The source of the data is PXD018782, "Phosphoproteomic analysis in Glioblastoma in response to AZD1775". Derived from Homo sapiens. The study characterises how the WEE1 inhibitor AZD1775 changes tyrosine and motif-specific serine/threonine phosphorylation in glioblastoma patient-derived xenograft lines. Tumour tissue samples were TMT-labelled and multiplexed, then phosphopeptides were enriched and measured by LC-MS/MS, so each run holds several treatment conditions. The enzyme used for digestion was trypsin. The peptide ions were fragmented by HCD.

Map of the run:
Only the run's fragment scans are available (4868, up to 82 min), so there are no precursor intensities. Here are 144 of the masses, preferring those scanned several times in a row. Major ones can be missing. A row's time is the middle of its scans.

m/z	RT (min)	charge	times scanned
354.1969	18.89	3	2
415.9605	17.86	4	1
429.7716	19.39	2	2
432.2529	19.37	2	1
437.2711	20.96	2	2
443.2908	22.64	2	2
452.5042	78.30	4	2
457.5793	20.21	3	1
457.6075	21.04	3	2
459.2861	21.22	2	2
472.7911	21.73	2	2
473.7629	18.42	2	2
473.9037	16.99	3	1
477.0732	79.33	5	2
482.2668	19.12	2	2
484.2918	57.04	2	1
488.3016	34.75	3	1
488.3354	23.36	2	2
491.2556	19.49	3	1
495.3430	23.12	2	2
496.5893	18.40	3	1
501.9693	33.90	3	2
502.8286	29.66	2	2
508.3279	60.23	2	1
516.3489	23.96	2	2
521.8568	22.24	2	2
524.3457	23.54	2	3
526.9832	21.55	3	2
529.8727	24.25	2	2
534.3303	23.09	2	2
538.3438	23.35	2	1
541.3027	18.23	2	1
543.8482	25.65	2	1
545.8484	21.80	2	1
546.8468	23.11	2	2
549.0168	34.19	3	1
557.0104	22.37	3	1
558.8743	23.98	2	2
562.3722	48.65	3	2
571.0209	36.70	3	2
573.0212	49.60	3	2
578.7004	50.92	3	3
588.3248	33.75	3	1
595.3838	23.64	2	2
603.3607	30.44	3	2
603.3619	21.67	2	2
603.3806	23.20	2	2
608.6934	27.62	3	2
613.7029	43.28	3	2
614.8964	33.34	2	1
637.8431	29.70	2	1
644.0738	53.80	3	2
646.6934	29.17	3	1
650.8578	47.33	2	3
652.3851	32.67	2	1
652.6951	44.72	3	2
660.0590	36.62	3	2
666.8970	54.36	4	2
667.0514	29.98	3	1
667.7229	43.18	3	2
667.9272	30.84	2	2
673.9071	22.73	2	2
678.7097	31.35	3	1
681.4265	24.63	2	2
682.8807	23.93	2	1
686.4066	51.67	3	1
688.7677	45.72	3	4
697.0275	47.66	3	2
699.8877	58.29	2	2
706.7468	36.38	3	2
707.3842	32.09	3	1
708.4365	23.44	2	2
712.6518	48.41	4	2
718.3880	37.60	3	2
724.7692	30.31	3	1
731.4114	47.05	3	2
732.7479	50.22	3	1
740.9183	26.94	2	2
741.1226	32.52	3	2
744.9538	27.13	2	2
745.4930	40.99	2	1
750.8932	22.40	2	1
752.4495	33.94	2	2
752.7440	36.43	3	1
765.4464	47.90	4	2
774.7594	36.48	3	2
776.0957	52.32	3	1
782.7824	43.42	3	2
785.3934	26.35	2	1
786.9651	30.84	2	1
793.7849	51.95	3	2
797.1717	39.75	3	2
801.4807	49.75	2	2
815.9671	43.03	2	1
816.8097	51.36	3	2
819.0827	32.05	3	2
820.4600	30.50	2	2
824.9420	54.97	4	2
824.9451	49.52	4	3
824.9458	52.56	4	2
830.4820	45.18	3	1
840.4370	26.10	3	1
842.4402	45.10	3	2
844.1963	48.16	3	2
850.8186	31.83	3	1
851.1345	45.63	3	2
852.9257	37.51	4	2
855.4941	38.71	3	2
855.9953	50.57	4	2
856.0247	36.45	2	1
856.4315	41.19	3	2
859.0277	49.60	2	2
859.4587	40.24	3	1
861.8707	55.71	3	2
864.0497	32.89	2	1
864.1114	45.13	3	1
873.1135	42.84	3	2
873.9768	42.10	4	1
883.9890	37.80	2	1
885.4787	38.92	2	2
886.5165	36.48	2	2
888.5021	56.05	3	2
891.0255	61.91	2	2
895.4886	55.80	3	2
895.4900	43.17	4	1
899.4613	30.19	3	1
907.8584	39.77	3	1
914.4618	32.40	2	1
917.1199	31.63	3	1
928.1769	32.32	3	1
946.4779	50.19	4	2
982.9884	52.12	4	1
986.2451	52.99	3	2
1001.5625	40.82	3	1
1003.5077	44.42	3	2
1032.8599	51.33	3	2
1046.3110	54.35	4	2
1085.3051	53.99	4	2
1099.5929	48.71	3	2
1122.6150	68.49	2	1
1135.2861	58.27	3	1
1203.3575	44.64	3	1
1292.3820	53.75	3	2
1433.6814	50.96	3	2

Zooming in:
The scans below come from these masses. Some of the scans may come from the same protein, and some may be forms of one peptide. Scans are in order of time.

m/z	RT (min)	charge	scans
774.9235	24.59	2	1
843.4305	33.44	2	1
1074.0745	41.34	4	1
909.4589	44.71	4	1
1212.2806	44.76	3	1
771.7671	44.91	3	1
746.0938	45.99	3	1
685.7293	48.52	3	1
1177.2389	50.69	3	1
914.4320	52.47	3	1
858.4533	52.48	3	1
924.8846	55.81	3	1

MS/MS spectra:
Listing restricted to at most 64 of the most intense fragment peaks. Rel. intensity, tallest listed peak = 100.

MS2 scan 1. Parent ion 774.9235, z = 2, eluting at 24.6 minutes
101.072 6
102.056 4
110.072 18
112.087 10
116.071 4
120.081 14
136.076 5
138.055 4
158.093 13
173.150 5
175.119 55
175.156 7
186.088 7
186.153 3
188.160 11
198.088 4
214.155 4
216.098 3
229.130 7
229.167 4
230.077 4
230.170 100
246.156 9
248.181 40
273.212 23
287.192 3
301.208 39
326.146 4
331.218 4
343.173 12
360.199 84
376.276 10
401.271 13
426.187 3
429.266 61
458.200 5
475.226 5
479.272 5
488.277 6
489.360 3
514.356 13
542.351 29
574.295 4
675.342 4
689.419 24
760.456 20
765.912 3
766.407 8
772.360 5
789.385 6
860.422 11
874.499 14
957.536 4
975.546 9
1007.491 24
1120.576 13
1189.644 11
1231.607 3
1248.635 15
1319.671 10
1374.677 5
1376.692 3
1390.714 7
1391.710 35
Possible peptides:
1. [+229.1629]-AQIFANTVDNAR (99%)
Source protein: Keratin, type I cytoskeletal 18 (KRT18, P05783) (or a close relative)
Ions assigned: 101.072 -> imm Q; 112.087 -> imm R-NH3; 120.081 -> imm F; 158.093 -> y1-NH3; 175.119 -> y1; 186.088 -> AN internal; 198.088 -> NT-H2O internal; 216.098 -> NT internal; 229.130 -> y2-NH3; 230.077 -> DN internal; 230.170 -> tag ion; 246.156 -> y2; 273.212 -> a1; 301.208 -> b1; 343.173 -> y3-NH3; 360.199 -> y3; 401.271 -> a2; 429.266 -> b2; 458.200 -> y4-NH3; 475.226 -> y4; 514.356 -> a3; 542.351 -> b3; 574.295 -> y5; 675.342 -> y6; 689.419 -> b4; 760.456 -> b5; 765.912 -> parent-H2O++; 766.407 -> parent-NH3++; 772.360 -> y7-NH3; 789.385 -> y7; 860.422 -> y8; 874.499 -> b6; 957.536 -> b7-H2O; 975.546 -> b7; 1007.491 -> y9; 1120.576 -> y10; 1189.644 -> b9; 1231.607 -> y11-NH3; 1248.635 -> y11

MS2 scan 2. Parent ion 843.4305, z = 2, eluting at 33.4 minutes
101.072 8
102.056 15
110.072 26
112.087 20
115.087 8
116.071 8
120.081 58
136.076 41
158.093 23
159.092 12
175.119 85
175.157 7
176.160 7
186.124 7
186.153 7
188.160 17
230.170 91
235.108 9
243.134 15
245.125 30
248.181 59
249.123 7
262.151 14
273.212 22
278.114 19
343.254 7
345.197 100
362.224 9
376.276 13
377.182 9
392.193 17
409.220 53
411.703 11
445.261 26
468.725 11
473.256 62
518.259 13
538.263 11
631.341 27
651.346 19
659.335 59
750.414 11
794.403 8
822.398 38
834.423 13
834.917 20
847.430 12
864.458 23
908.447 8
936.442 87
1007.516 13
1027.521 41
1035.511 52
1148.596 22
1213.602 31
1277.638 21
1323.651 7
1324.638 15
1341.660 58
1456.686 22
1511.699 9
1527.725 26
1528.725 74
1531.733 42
Possible peptides:
1. [+229.1629]-DQWYNVLEFSR (99%)
Source protein: DCN1-like protein 5 (DCUN1D5, Q9BTE7)
Ions assigned: 101.072 -> imm Q; 102.056 -> imm E; 112.087 -> imm R-NH3; 120.081 -> imm F; 136.076 -> imm Y; 158.093 -> y1-NH3; 159.092 -> imm W; 175.119 -> y1; 230.170 -> tag ion; 235.108 -> FS internal; 243.134 -> LE internal; 245.125 -> y2-NH3; 262.151 -> y2; 278.114 -> YN internal; 345.197 -> b1; 377.182 -> YNV internal; 392.193 -> y3-NH3; 409.220 -> y3; 445.261 -> a2; 473.256 -> b2; 538.263 -> y4; 631.341 -> a3; 651.346 -> y5; 659.335 -> b3; 750.414 -> y6; 794.403 -> a4; 822.398 -> b4; 834.423 -> parent-H2O++; 834.917 -> parent-NH3++; 847.430 -> y7-NH3; 864.458 -> y7; 908.447 -> a5; 936.442 -> b5; 1007.516 -> a6; 1027.521 -> y8; 1035.511 -> b6; 1148.596 -> b7; 1213.602 -> y9; 1277.638 -> b8; 1323.651 -> y10-H2O; 1324.638 -> y10-NH3; 1341.660 -> y10

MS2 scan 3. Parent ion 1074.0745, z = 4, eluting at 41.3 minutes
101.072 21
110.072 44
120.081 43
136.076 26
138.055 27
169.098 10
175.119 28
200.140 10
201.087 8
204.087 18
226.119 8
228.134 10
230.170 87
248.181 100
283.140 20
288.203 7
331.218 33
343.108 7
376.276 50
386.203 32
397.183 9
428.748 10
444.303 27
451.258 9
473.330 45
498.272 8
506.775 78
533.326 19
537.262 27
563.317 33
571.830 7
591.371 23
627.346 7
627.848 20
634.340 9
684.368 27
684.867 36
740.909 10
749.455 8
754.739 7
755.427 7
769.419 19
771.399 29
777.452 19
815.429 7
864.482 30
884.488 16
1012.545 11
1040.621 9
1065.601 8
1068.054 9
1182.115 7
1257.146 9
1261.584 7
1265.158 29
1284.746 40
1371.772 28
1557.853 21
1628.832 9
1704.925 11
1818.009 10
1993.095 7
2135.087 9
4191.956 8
Possible peptides:
1. [+229.1629]-FQEHLQLQNLGINPANIGFSTLTMESDK[+229.1629]FIC[+57.0215]IR (90%)
Source protein: Clathrin heavy chain 1 (CLTC, Q00610)
Ions assigned: 101.072 -> imm Q; 110.072 -> imm H; 120.081 -> imm F; 175.119 -> y1; 230.170 -> tag ion; 283.140 -> NPA internal; 288.203 -> y2; 386.203 -> b4++; 397.183 -> NPAN internal; 506.775 -> b6++; 533.326 -> y6++; 563.317 -> b7++; 627.346 -> b8++; 634.340 -> b3; 684.368 -> b9++; 684.867 -> b9++ isotope; 740.909 -> b10++; 769.419 -> b11++; 771.399 -> b4; 884.488 -> b5; 1012.545 -> b6; 1265.158 -> y20++; 1628.832 -> y11

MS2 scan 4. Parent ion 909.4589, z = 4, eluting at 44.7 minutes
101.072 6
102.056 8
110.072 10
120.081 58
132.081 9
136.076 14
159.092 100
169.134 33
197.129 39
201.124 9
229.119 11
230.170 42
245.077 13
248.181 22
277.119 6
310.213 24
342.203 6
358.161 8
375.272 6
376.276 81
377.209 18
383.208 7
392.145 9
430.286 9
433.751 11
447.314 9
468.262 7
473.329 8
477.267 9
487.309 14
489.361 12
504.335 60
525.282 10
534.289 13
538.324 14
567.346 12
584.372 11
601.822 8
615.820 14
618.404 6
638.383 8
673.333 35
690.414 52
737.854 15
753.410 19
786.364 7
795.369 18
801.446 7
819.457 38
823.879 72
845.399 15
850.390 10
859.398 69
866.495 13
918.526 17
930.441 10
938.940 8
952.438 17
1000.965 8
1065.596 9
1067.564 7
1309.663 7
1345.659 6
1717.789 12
Possible peptides:
1. [+229.1629]-TVHADLSNYDEDGAWPVLLDEFVEWQK[+229.1629] (99%)
Source protein: DCN1-like protein 5 (DCUN1D5, Q9BTE7)
Ions assigned: 101.072 -> imm Q; 102.056 -> imm E; 110.072 -> imm H; 120.081 -> imm F; 136.076 -> imm Y; 159.092 -> imm W; 169.134 -> PV-CO internal; 197.129 -> PV internal; 201.124 -> LS internal; 229.119 -> DL internal; 230.170 -> tag ion; 245.077 -> DE internal; 277.119 -> EF internal; 310.213 -> PVL internal; 342.203 -> LLD internal; 358.161 -> LDE internal; 376.276 -> y1; 377.209 -> b5++; 383.208 -> WPV internal; 392.145 -> DEF internal; 430.286 -> b2; 433.751 -> b6++; 468.262 -> b7-H2O++; 477.267 -> b7++; 487.309 -> y2-NH3; 504.335 -> y2; 525.282 -> b8-H2O++; 534.289 -> b8++; 538.324 -> PVLLD internal; 567.346 -> b3; 615.820 -> b9++; 638.383 -> b4; 673.333 -> b10++; 690.414 -> y3; 737.854 -> b11++; 753.410 -> b5; 786.364 -> b12-H2O++; 795.369 -> b12++; 801.446 -> y4-H2O; 819.457 -> y4; 823.879 -> b13++; 850.390 -> b14-H2O++; 859.398 -> b14++; 866.495 -> b6; 918.526 -> y5; 952.438 -> b15++; 1000.965 -> b16++; 1065.596 -> y6; 1067.564 -> b8; 1309.663 -> y8; 1345.659 -> b10; 1717.789 -> b14

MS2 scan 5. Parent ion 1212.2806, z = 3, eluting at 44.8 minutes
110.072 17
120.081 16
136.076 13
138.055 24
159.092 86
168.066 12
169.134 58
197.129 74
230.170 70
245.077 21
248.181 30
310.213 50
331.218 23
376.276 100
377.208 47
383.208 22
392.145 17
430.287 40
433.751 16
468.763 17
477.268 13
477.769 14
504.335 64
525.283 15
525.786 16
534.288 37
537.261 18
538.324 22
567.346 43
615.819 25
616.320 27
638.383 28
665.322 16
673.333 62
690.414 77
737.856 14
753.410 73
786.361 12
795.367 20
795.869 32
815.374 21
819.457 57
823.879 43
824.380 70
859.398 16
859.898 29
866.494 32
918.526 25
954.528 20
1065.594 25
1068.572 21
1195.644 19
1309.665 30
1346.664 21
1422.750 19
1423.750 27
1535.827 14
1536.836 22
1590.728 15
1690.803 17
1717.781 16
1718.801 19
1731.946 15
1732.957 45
The same neutral mass as scan 4, at another charge and at about the same time. Shared peaks include that scan's b14++, y1, y2, y3, y4, y5, y6 and y8.
Possible peptides:
1. [+229.1629]-TVHADLSNYDEDGAWPVLLDEFVEWQK[+229.1629] (99%)
Source protein: DCN1-like protein 5 (DCUN1D5, Q9BTE7)
Ions assigned: 110.072 -> imm H; 120.081 -> imm F; 136.076 -> imm Y; 159.092 -> imm W; 169.134 -> PV-CO internal; 197.129 -> PV internal; 230.170 -> tag ion; 245.077 -> DE internal; 310.213 -> PVL internal; 331.218 -> b1; 376.276 -> y1; 377.208 -> b5++; 383.208 -> WPV internal; 392.145 -> DEF internal; 430.287 -> b2; 433.751 -> b6++; 477.268 -> b7++; 477.769 -> b7++ isotope; 504.335 -> y2; 525.283 -> b8-H2O++; 525.786 -> b8-H2O++ isotope; 534.288 -> b8++; 538.324 -> PVLLD internal; 567.346 -> b3; 615.819 -> b9++; 616.320 -> b9++ isotope; 638.383 -> b4; 673.333 -> b10++; 690.414 -> y3; 737.856 -> b11++; 753.410 -> b5; 786.361 -> b12-H2O++; 795.367 -> b12++; 795.869 -> b12++ isotope; 819.457 -> y4; 823.879 -> b13++; 824.380 -> b13++ isotope; 859.398 -> b14++; 859.898 -> b14++ isotope; 866.494 -> b6; 918.526 -> y5; 1065.594 -> y6; 1309.665 -> y8; 1422.750 -> y9; 1423.750 -> y9 isotope; 1535.827 -> y10; 1536.836 -> y10 isotope; 1717.781 -> b14; 1731.946 -> y12

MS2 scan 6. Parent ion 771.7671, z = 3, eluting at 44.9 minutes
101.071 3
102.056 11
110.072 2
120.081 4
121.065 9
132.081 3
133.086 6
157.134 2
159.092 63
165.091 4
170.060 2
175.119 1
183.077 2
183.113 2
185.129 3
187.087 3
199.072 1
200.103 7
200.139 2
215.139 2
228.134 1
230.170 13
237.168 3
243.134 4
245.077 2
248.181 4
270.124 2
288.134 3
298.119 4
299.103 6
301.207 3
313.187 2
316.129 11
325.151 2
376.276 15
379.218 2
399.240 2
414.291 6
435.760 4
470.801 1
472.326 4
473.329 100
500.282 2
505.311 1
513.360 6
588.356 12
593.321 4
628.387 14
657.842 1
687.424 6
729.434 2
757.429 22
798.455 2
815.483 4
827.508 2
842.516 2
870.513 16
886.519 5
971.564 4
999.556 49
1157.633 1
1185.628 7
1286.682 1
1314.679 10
Possible peptides:
1. [+229.1629]-ALVDELEWEIAQVDPK[+229.1629] (99%)
Source protein: Protein canopy homolog 2 (CNPY2, Q9Y2B0)
Ions assigned: 101.071 -> imm Q; 102.056 -> imm E; 157.134 -> IA-CO internal; 159.092 -> imm W; 185.129 -> IA internal; 200.103 -> AQ internal; 200.139 -> QV-CO internal; 215.139 -> EL-CO internal; 228.134 -> QV internal; 230.170 -> tag ion; 237.168 -> y2++; 243.134 -> EL internal; 245.077 -> DE internal; 288.134 -> EW-CO internal; 298.119 -> EW-H2O internal; 301.207 -> b1; 313.187 -> IAQ internal; 316.129 -> EW internal; 376.276 -> y1; 399.240 -> y5-H2O++; 414.291 -> b2; 473.329 -> y2; 513.360 -> b3; 588.356 -> y3; 628.387 -> b4; 687.424 -> y4; 729.434 -> a5; 757.429 -> b5; 798.455 -> y5-NH3; 815.483 -> y5; 842.516 -> a6; 870.513 -> b6; 886.519 -> y6; 971.564 -> a7; 999.556 -> b7; 1185.628 -> b8; 1286.682 -> a9; 1314.679 -> b9

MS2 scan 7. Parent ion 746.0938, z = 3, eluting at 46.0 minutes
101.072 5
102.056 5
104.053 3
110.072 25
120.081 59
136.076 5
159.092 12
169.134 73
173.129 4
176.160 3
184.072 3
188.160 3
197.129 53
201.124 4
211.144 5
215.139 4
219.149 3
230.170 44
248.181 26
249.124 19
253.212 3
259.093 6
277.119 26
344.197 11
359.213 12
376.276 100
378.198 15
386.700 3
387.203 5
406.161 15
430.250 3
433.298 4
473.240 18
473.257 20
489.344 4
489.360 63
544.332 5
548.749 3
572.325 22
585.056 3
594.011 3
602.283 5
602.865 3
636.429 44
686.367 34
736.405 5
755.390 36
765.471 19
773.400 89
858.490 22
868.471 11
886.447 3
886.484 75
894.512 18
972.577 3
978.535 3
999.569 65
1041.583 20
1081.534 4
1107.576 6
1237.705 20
Possible peptides:
1. [+229.1629]-ENVNSLLPVFEEFLK[+229.1629] (99%)
Source protein: Stalled ribosome sensor GCN1 (GCN1, Q92616)
Ions assigned: 102.056 -> imm E; 120.081 -> imm F; 169.134 -> PV-CO internal; 173.129 -> SL-CO internal; 197.129 -> PV internal; 201.124 -> SL internal; 211.144 -> LP internal; 230.170 -> tag ion; 249.124 -> FE-CO internal; 259.093 -> EE internal; 277.119 -> FE internal; 344.197 -> PVF internal; 359.213 -> b1; 376.276 -> y1; 406.161 -> FEE internal; 473.240 -> PVFE internal; 473.257 -> b2; 489.360 -> y2; 544.332 -> a3; 572.325 -> b3; 602.283 -> PVFEE internal; 636.429 -> y3; 686.367 -> b4; 755.390 -> b5-H2O; 765.471 -> y4; 773.400 -> b5; 858.490 -> a6; 868.471 -> b6-H2O; 886.484 -> b6; 894.512 -> y5; 999.569 -> b7; 1041.583 -> y6; 1237.705 -> y8

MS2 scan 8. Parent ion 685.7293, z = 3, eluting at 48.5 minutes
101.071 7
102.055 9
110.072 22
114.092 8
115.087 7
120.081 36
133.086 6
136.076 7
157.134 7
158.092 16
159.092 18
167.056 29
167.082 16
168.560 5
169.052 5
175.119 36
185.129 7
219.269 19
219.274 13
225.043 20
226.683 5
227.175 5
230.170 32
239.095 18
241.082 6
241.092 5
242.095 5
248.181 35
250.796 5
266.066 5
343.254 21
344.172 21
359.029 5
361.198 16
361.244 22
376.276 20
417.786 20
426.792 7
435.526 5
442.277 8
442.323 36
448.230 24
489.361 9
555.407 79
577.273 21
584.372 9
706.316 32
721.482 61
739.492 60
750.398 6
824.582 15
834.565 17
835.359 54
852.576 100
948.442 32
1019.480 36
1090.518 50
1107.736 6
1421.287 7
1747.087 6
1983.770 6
Possible peptides:
1. [+229.1629]-LVLPSLLAALEEESWR (99%)
Source protein: Stalled ribosome sensor GCN1 (GCN1, Q92616)
Ions assigned: 102.055 -> imm E; 157.134 -> LA-CO internal; 158.092 -> y1-NH3; 159.092 -> imm W; 175.119 -> y1; 185.129 -> LA internal; 227.175 -> LL internal; 230.170 -> tag ion; 343.254 -> b1; 344.172 -> y2-NH3; 361.198 -> y2; 442.323 -> b2; 448.230 -> y3; 555.407 -> b3; 577.273 -> y4; 706.316 -> y5; 721.482 -> b5-H2O; 739.492 -> b5; 824.582 -> a6; 834.565 -> b6-H2O; 835.359 -> y6; 852.576 -> b6; 948.442 -> y7; 1019.480 -> y8; 1090.518 -> y9; 1107.736 -> b9

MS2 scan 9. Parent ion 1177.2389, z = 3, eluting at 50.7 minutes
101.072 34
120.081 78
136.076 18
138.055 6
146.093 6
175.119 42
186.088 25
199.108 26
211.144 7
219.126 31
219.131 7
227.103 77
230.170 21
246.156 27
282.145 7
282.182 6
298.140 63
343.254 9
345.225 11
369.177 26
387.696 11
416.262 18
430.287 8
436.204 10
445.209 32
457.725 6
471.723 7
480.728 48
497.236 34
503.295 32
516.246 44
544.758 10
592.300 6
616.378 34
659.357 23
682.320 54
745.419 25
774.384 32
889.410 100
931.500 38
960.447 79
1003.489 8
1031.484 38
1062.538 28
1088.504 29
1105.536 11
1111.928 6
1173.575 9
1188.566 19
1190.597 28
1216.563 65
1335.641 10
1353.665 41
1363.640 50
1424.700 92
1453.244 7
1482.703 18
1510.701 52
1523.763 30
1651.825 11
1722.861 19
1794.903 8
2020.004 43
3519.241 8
Possible peptides:
1. [+229.1629]-LSGGDDDAAGQFFPEAAQVAYQMWELSAVAR (99%)
Source protein: Annexin A6 (ANXA6, P08133)
Ions assigned: 101.072 -> imm Q; 120.081 -> imm F; 136.076 -> imm Y; 175.119 -> y1; 186.088 -> GQ internal; 199.108 -> PE-CO internal; 227.103 -> PE internal; 230.170 -> tag ion; 246.156 -> y2; 298.140 -> PEA internal; 343.254 -> b1; 345.225 -> y3; 369.177 -> PEAA internal; 416.262 -> y4; 430.287 -> b2; 445.209 -> FPEA internal; 497.236 -> PEAAQ internal; 503.295 -> y5; 516.246 -> WELS internal; 616.378 -> y6; 659.357 -> b5; 745.419 -> y7; 774.384 -> b6; 889.410 -> b7; 931.500 -> y8; 960.447 -> b8; 1003.489 -> a9; 1031.484 -> b9; 1062.538 -> y9; 1088.504 -> b10; 1173.575 -> y10-NH3; 1188.566 -> a11; 1190.597 -> y10; 1216.563 -> b11; 1335.641 -> y11-H2O; 1353.665 -> y11; 1363.640 -> b12; 1424.700 -> y12; 1482.703 -> a13; 1510.701 -> b13; 1523.763 -> y13; 1651.825 -> y14; 1722.861 -> y15; 2020.004 -> y18

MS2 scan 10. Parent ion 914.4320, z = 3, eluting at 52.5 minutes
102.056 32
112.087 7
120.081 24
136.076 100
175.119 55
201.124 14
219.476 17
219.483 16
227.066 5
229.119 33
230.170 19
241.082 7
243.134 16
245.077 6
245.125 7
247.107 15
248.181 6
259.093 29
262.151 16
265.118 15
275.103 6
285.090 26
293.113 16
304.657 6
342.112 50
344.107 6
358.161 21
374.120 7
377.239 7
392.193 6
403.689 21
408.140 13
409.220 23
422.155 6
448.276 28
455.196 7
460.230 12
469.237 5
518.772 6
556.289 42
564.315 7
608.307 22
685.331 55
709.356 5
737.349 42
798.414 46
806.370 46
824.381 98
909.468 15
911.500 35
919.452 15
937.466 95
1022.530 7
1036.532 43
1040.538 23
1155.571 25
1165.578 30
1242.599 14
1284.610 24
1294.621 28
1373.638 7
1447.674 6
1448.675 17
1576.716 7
Possible peptides:
1. [+229.1629]-FAC[+57.0215]ESIVEEYEDELIEFFSR (99%)
Source protein: Protein canopy homolog 2 (CNPY2, Q9Y2B0)
Ions assigned: 102.056 -> imm E; 112.087 -> imm R-NH3; 120.081 -> imm F; 136.076 -> imm Y; 175.119 -> y1; 201.124 -> SI internal; 227.066 -> ED-H2O internal; 229.119 -> VE internal; 230.170 -> tag ion; 241.082 -> EE-H2O internal; 243.134 -> EL internal; 245.077 -> ED internal; 245.125 -> y2-NH3; 259.093 -> EE internal; 262.151 -> y2; 265.118 -> EY-CO internal; 275.103 -> EY-H2O internal; 293.113 -> EY internal; 358.161 -> VEE internal; 374.120 -> EDE internal; 377.239 -> b1; 392.193 -> y3-NH3; 408.140 -> YED internal; 409.220 -> y3; 422.155 -> EEY internal; 448.276 -> b2; 556.289 -> y4; 608.307 -> b3; 685.331 -> y5; 709.356 -> a4; 737.349 -> b4; 798.414 -> y6; 806.370 -> b5-H2O; 824.381 -> b5; 909.468 -> a6; 911.500 -> y7; 919.452 -> b6-H2O; 937.466 -> b6; 1022.530 -> y8-H2O; 1036.532 -> b7; 1040.538 -> y8; 1155.571 -> y9; 1165.578 -> b8; 1284.610 -> y10; 1294.621 -> b9; 1447.674 -> y11; 1576.716 -> y12

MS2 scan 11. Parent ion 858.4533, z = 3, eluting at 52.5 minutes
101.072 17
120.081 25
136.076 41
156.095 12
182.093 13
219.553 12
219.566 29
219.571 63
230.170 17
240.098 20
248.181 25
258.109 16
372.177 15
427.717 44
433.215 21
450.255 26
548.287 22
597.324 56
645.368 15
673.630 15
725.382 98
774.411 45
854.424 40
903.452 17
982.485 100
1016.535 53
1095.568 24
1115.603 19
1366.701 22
Possible peptides:
1. [+229.1629]-YGFQEQLLYSVLEELVNSGR (99%)
Source protein: E3 UFM1-protein ligase 1 (UFL1, O94874)
Ions assigned: 101.072 -> imm Q; 120.081 -> imm F; 136.076 -> imm Y; 230.170 -> tag ion; 240.098 -> QE-H2O internal; 258.109 -> QE internal; 372.177 -> LEE internal; 433.215 -> y4; 450.255 -> b2; 597.324 -> b3; 645.368 -> y6; 725.382 -> b4; 774.411 -> y7; 854.424 -> b5; 903.452 -> y8; 982.485 -> b6; 1016.535 -> y9; 1095.568 -> b7; 1115.603 -> y10

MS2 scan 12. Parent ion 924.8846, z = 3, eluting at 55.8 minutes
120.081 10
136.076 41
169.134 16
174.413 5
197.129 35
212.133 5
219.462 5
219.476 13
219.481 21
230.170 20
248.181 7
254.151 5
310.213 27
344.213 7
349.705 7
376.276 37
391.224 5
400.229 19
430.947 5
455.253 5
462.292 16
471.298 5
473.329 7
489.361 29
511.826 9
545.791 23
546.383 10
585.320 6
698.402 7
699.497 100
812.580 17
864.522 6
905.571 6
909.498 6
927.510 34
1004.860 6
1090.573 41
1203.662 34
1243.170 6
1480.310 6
Possible peptides:
1. [+229.1629]-NPSGLTQYIPVLVDSFLPLLK[+229.1629] (99%)
Source protein: Stalled ribosome sensor GCN1 (GCN1, Q92616)
Ions assigned: 120.081 -> imm F; 136.076 -> imm Y; 169.134 -> PV-CO internal; 197.129 -> PV internal; 230.170 -> tag ion; 310.213 -> IPV internal; 344.213 -> b1; 376.276 -> y1; 471.298 -> FLPL internal; 489.361 -> y2; 585.320 -> b4; 698.402 -> b5; 699.497 -> y4; 812.580 -> y5; 909.498 -> b7-H2O; 927.510 -> b7; 1090.573 -> b8; 1203.662 -> b9

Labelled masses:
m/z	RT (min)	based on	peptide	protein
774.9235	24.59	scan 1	[+229.1629]-AQIFANTVDNAR	KRT18 (or a close relative)
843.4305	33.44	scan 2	[+229.1629]-DQWYNVLEFSR	DCUN1D5
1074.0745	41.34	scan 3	[+229.1629]-FQEHLQLQNLGINPANIGFSTLTMESDK[+229.1629]FIC[+57.0215]IR	CLTC
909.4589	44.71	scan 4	[+229.1629]-TVHADLSNYDEDGAWPVLLDEFVEWQK[+229.1629]	DCUN1D5
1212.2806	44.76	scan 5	[+229.1629]-TVHADLSNYDEDGAWPVLLDEFVEWQK[+229.1629]	DCUN1D5
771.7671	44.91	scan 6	[+229.1629]-ALVDELEWEIAQVDPK[+229.1629]	CNPY2
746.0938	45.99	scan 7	[+229.1629]-ENVNSLLPVFEEFLK[+229.1629]	GCN1
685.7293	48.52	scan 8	[+229.1629]-LVLPSLLAALEEESWR	GCN1
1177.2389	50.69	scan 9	[+229.1629]-LSGGDDDAAGQFFPEAAQVAYQMWELSAVAR	ANXA6
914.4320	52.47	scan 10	[+229.1629]-FAC[+57.0215]ESIVEEYEDELIEFFSR	CNPY2
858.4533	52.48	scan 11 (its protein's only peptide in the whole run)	[+229.1629]-YGFQEQLLYSVLEELVNSGR	UFL1 (rests on one peptide)
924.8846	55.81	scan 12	[+229.1629]-NPSGLTQYIPVLVDSFLPLLK[+229.1629]	GCN1

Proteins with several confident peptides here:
- Scans 2, 4 and 5: 2 peptides of DCN1-like protein 5 (DCUN1D5, Q9BTE7). These scans cover residues 195-232 of its 237 residues.
- Scans 6 and 10: 2 peptides of Protein canopy homolog 2 (CNPY2, Q9Y2B0). These scans cover residues 33-48 and 135-154 of its 182 residues.
- Scans 7, 8 and 12: 3 peptides of Stalled ribosome sensor GCN1 (GCN1, Q92616). These scans cover residues 869-889, 1290-1304 and 1497-1512 of its 2671 residues.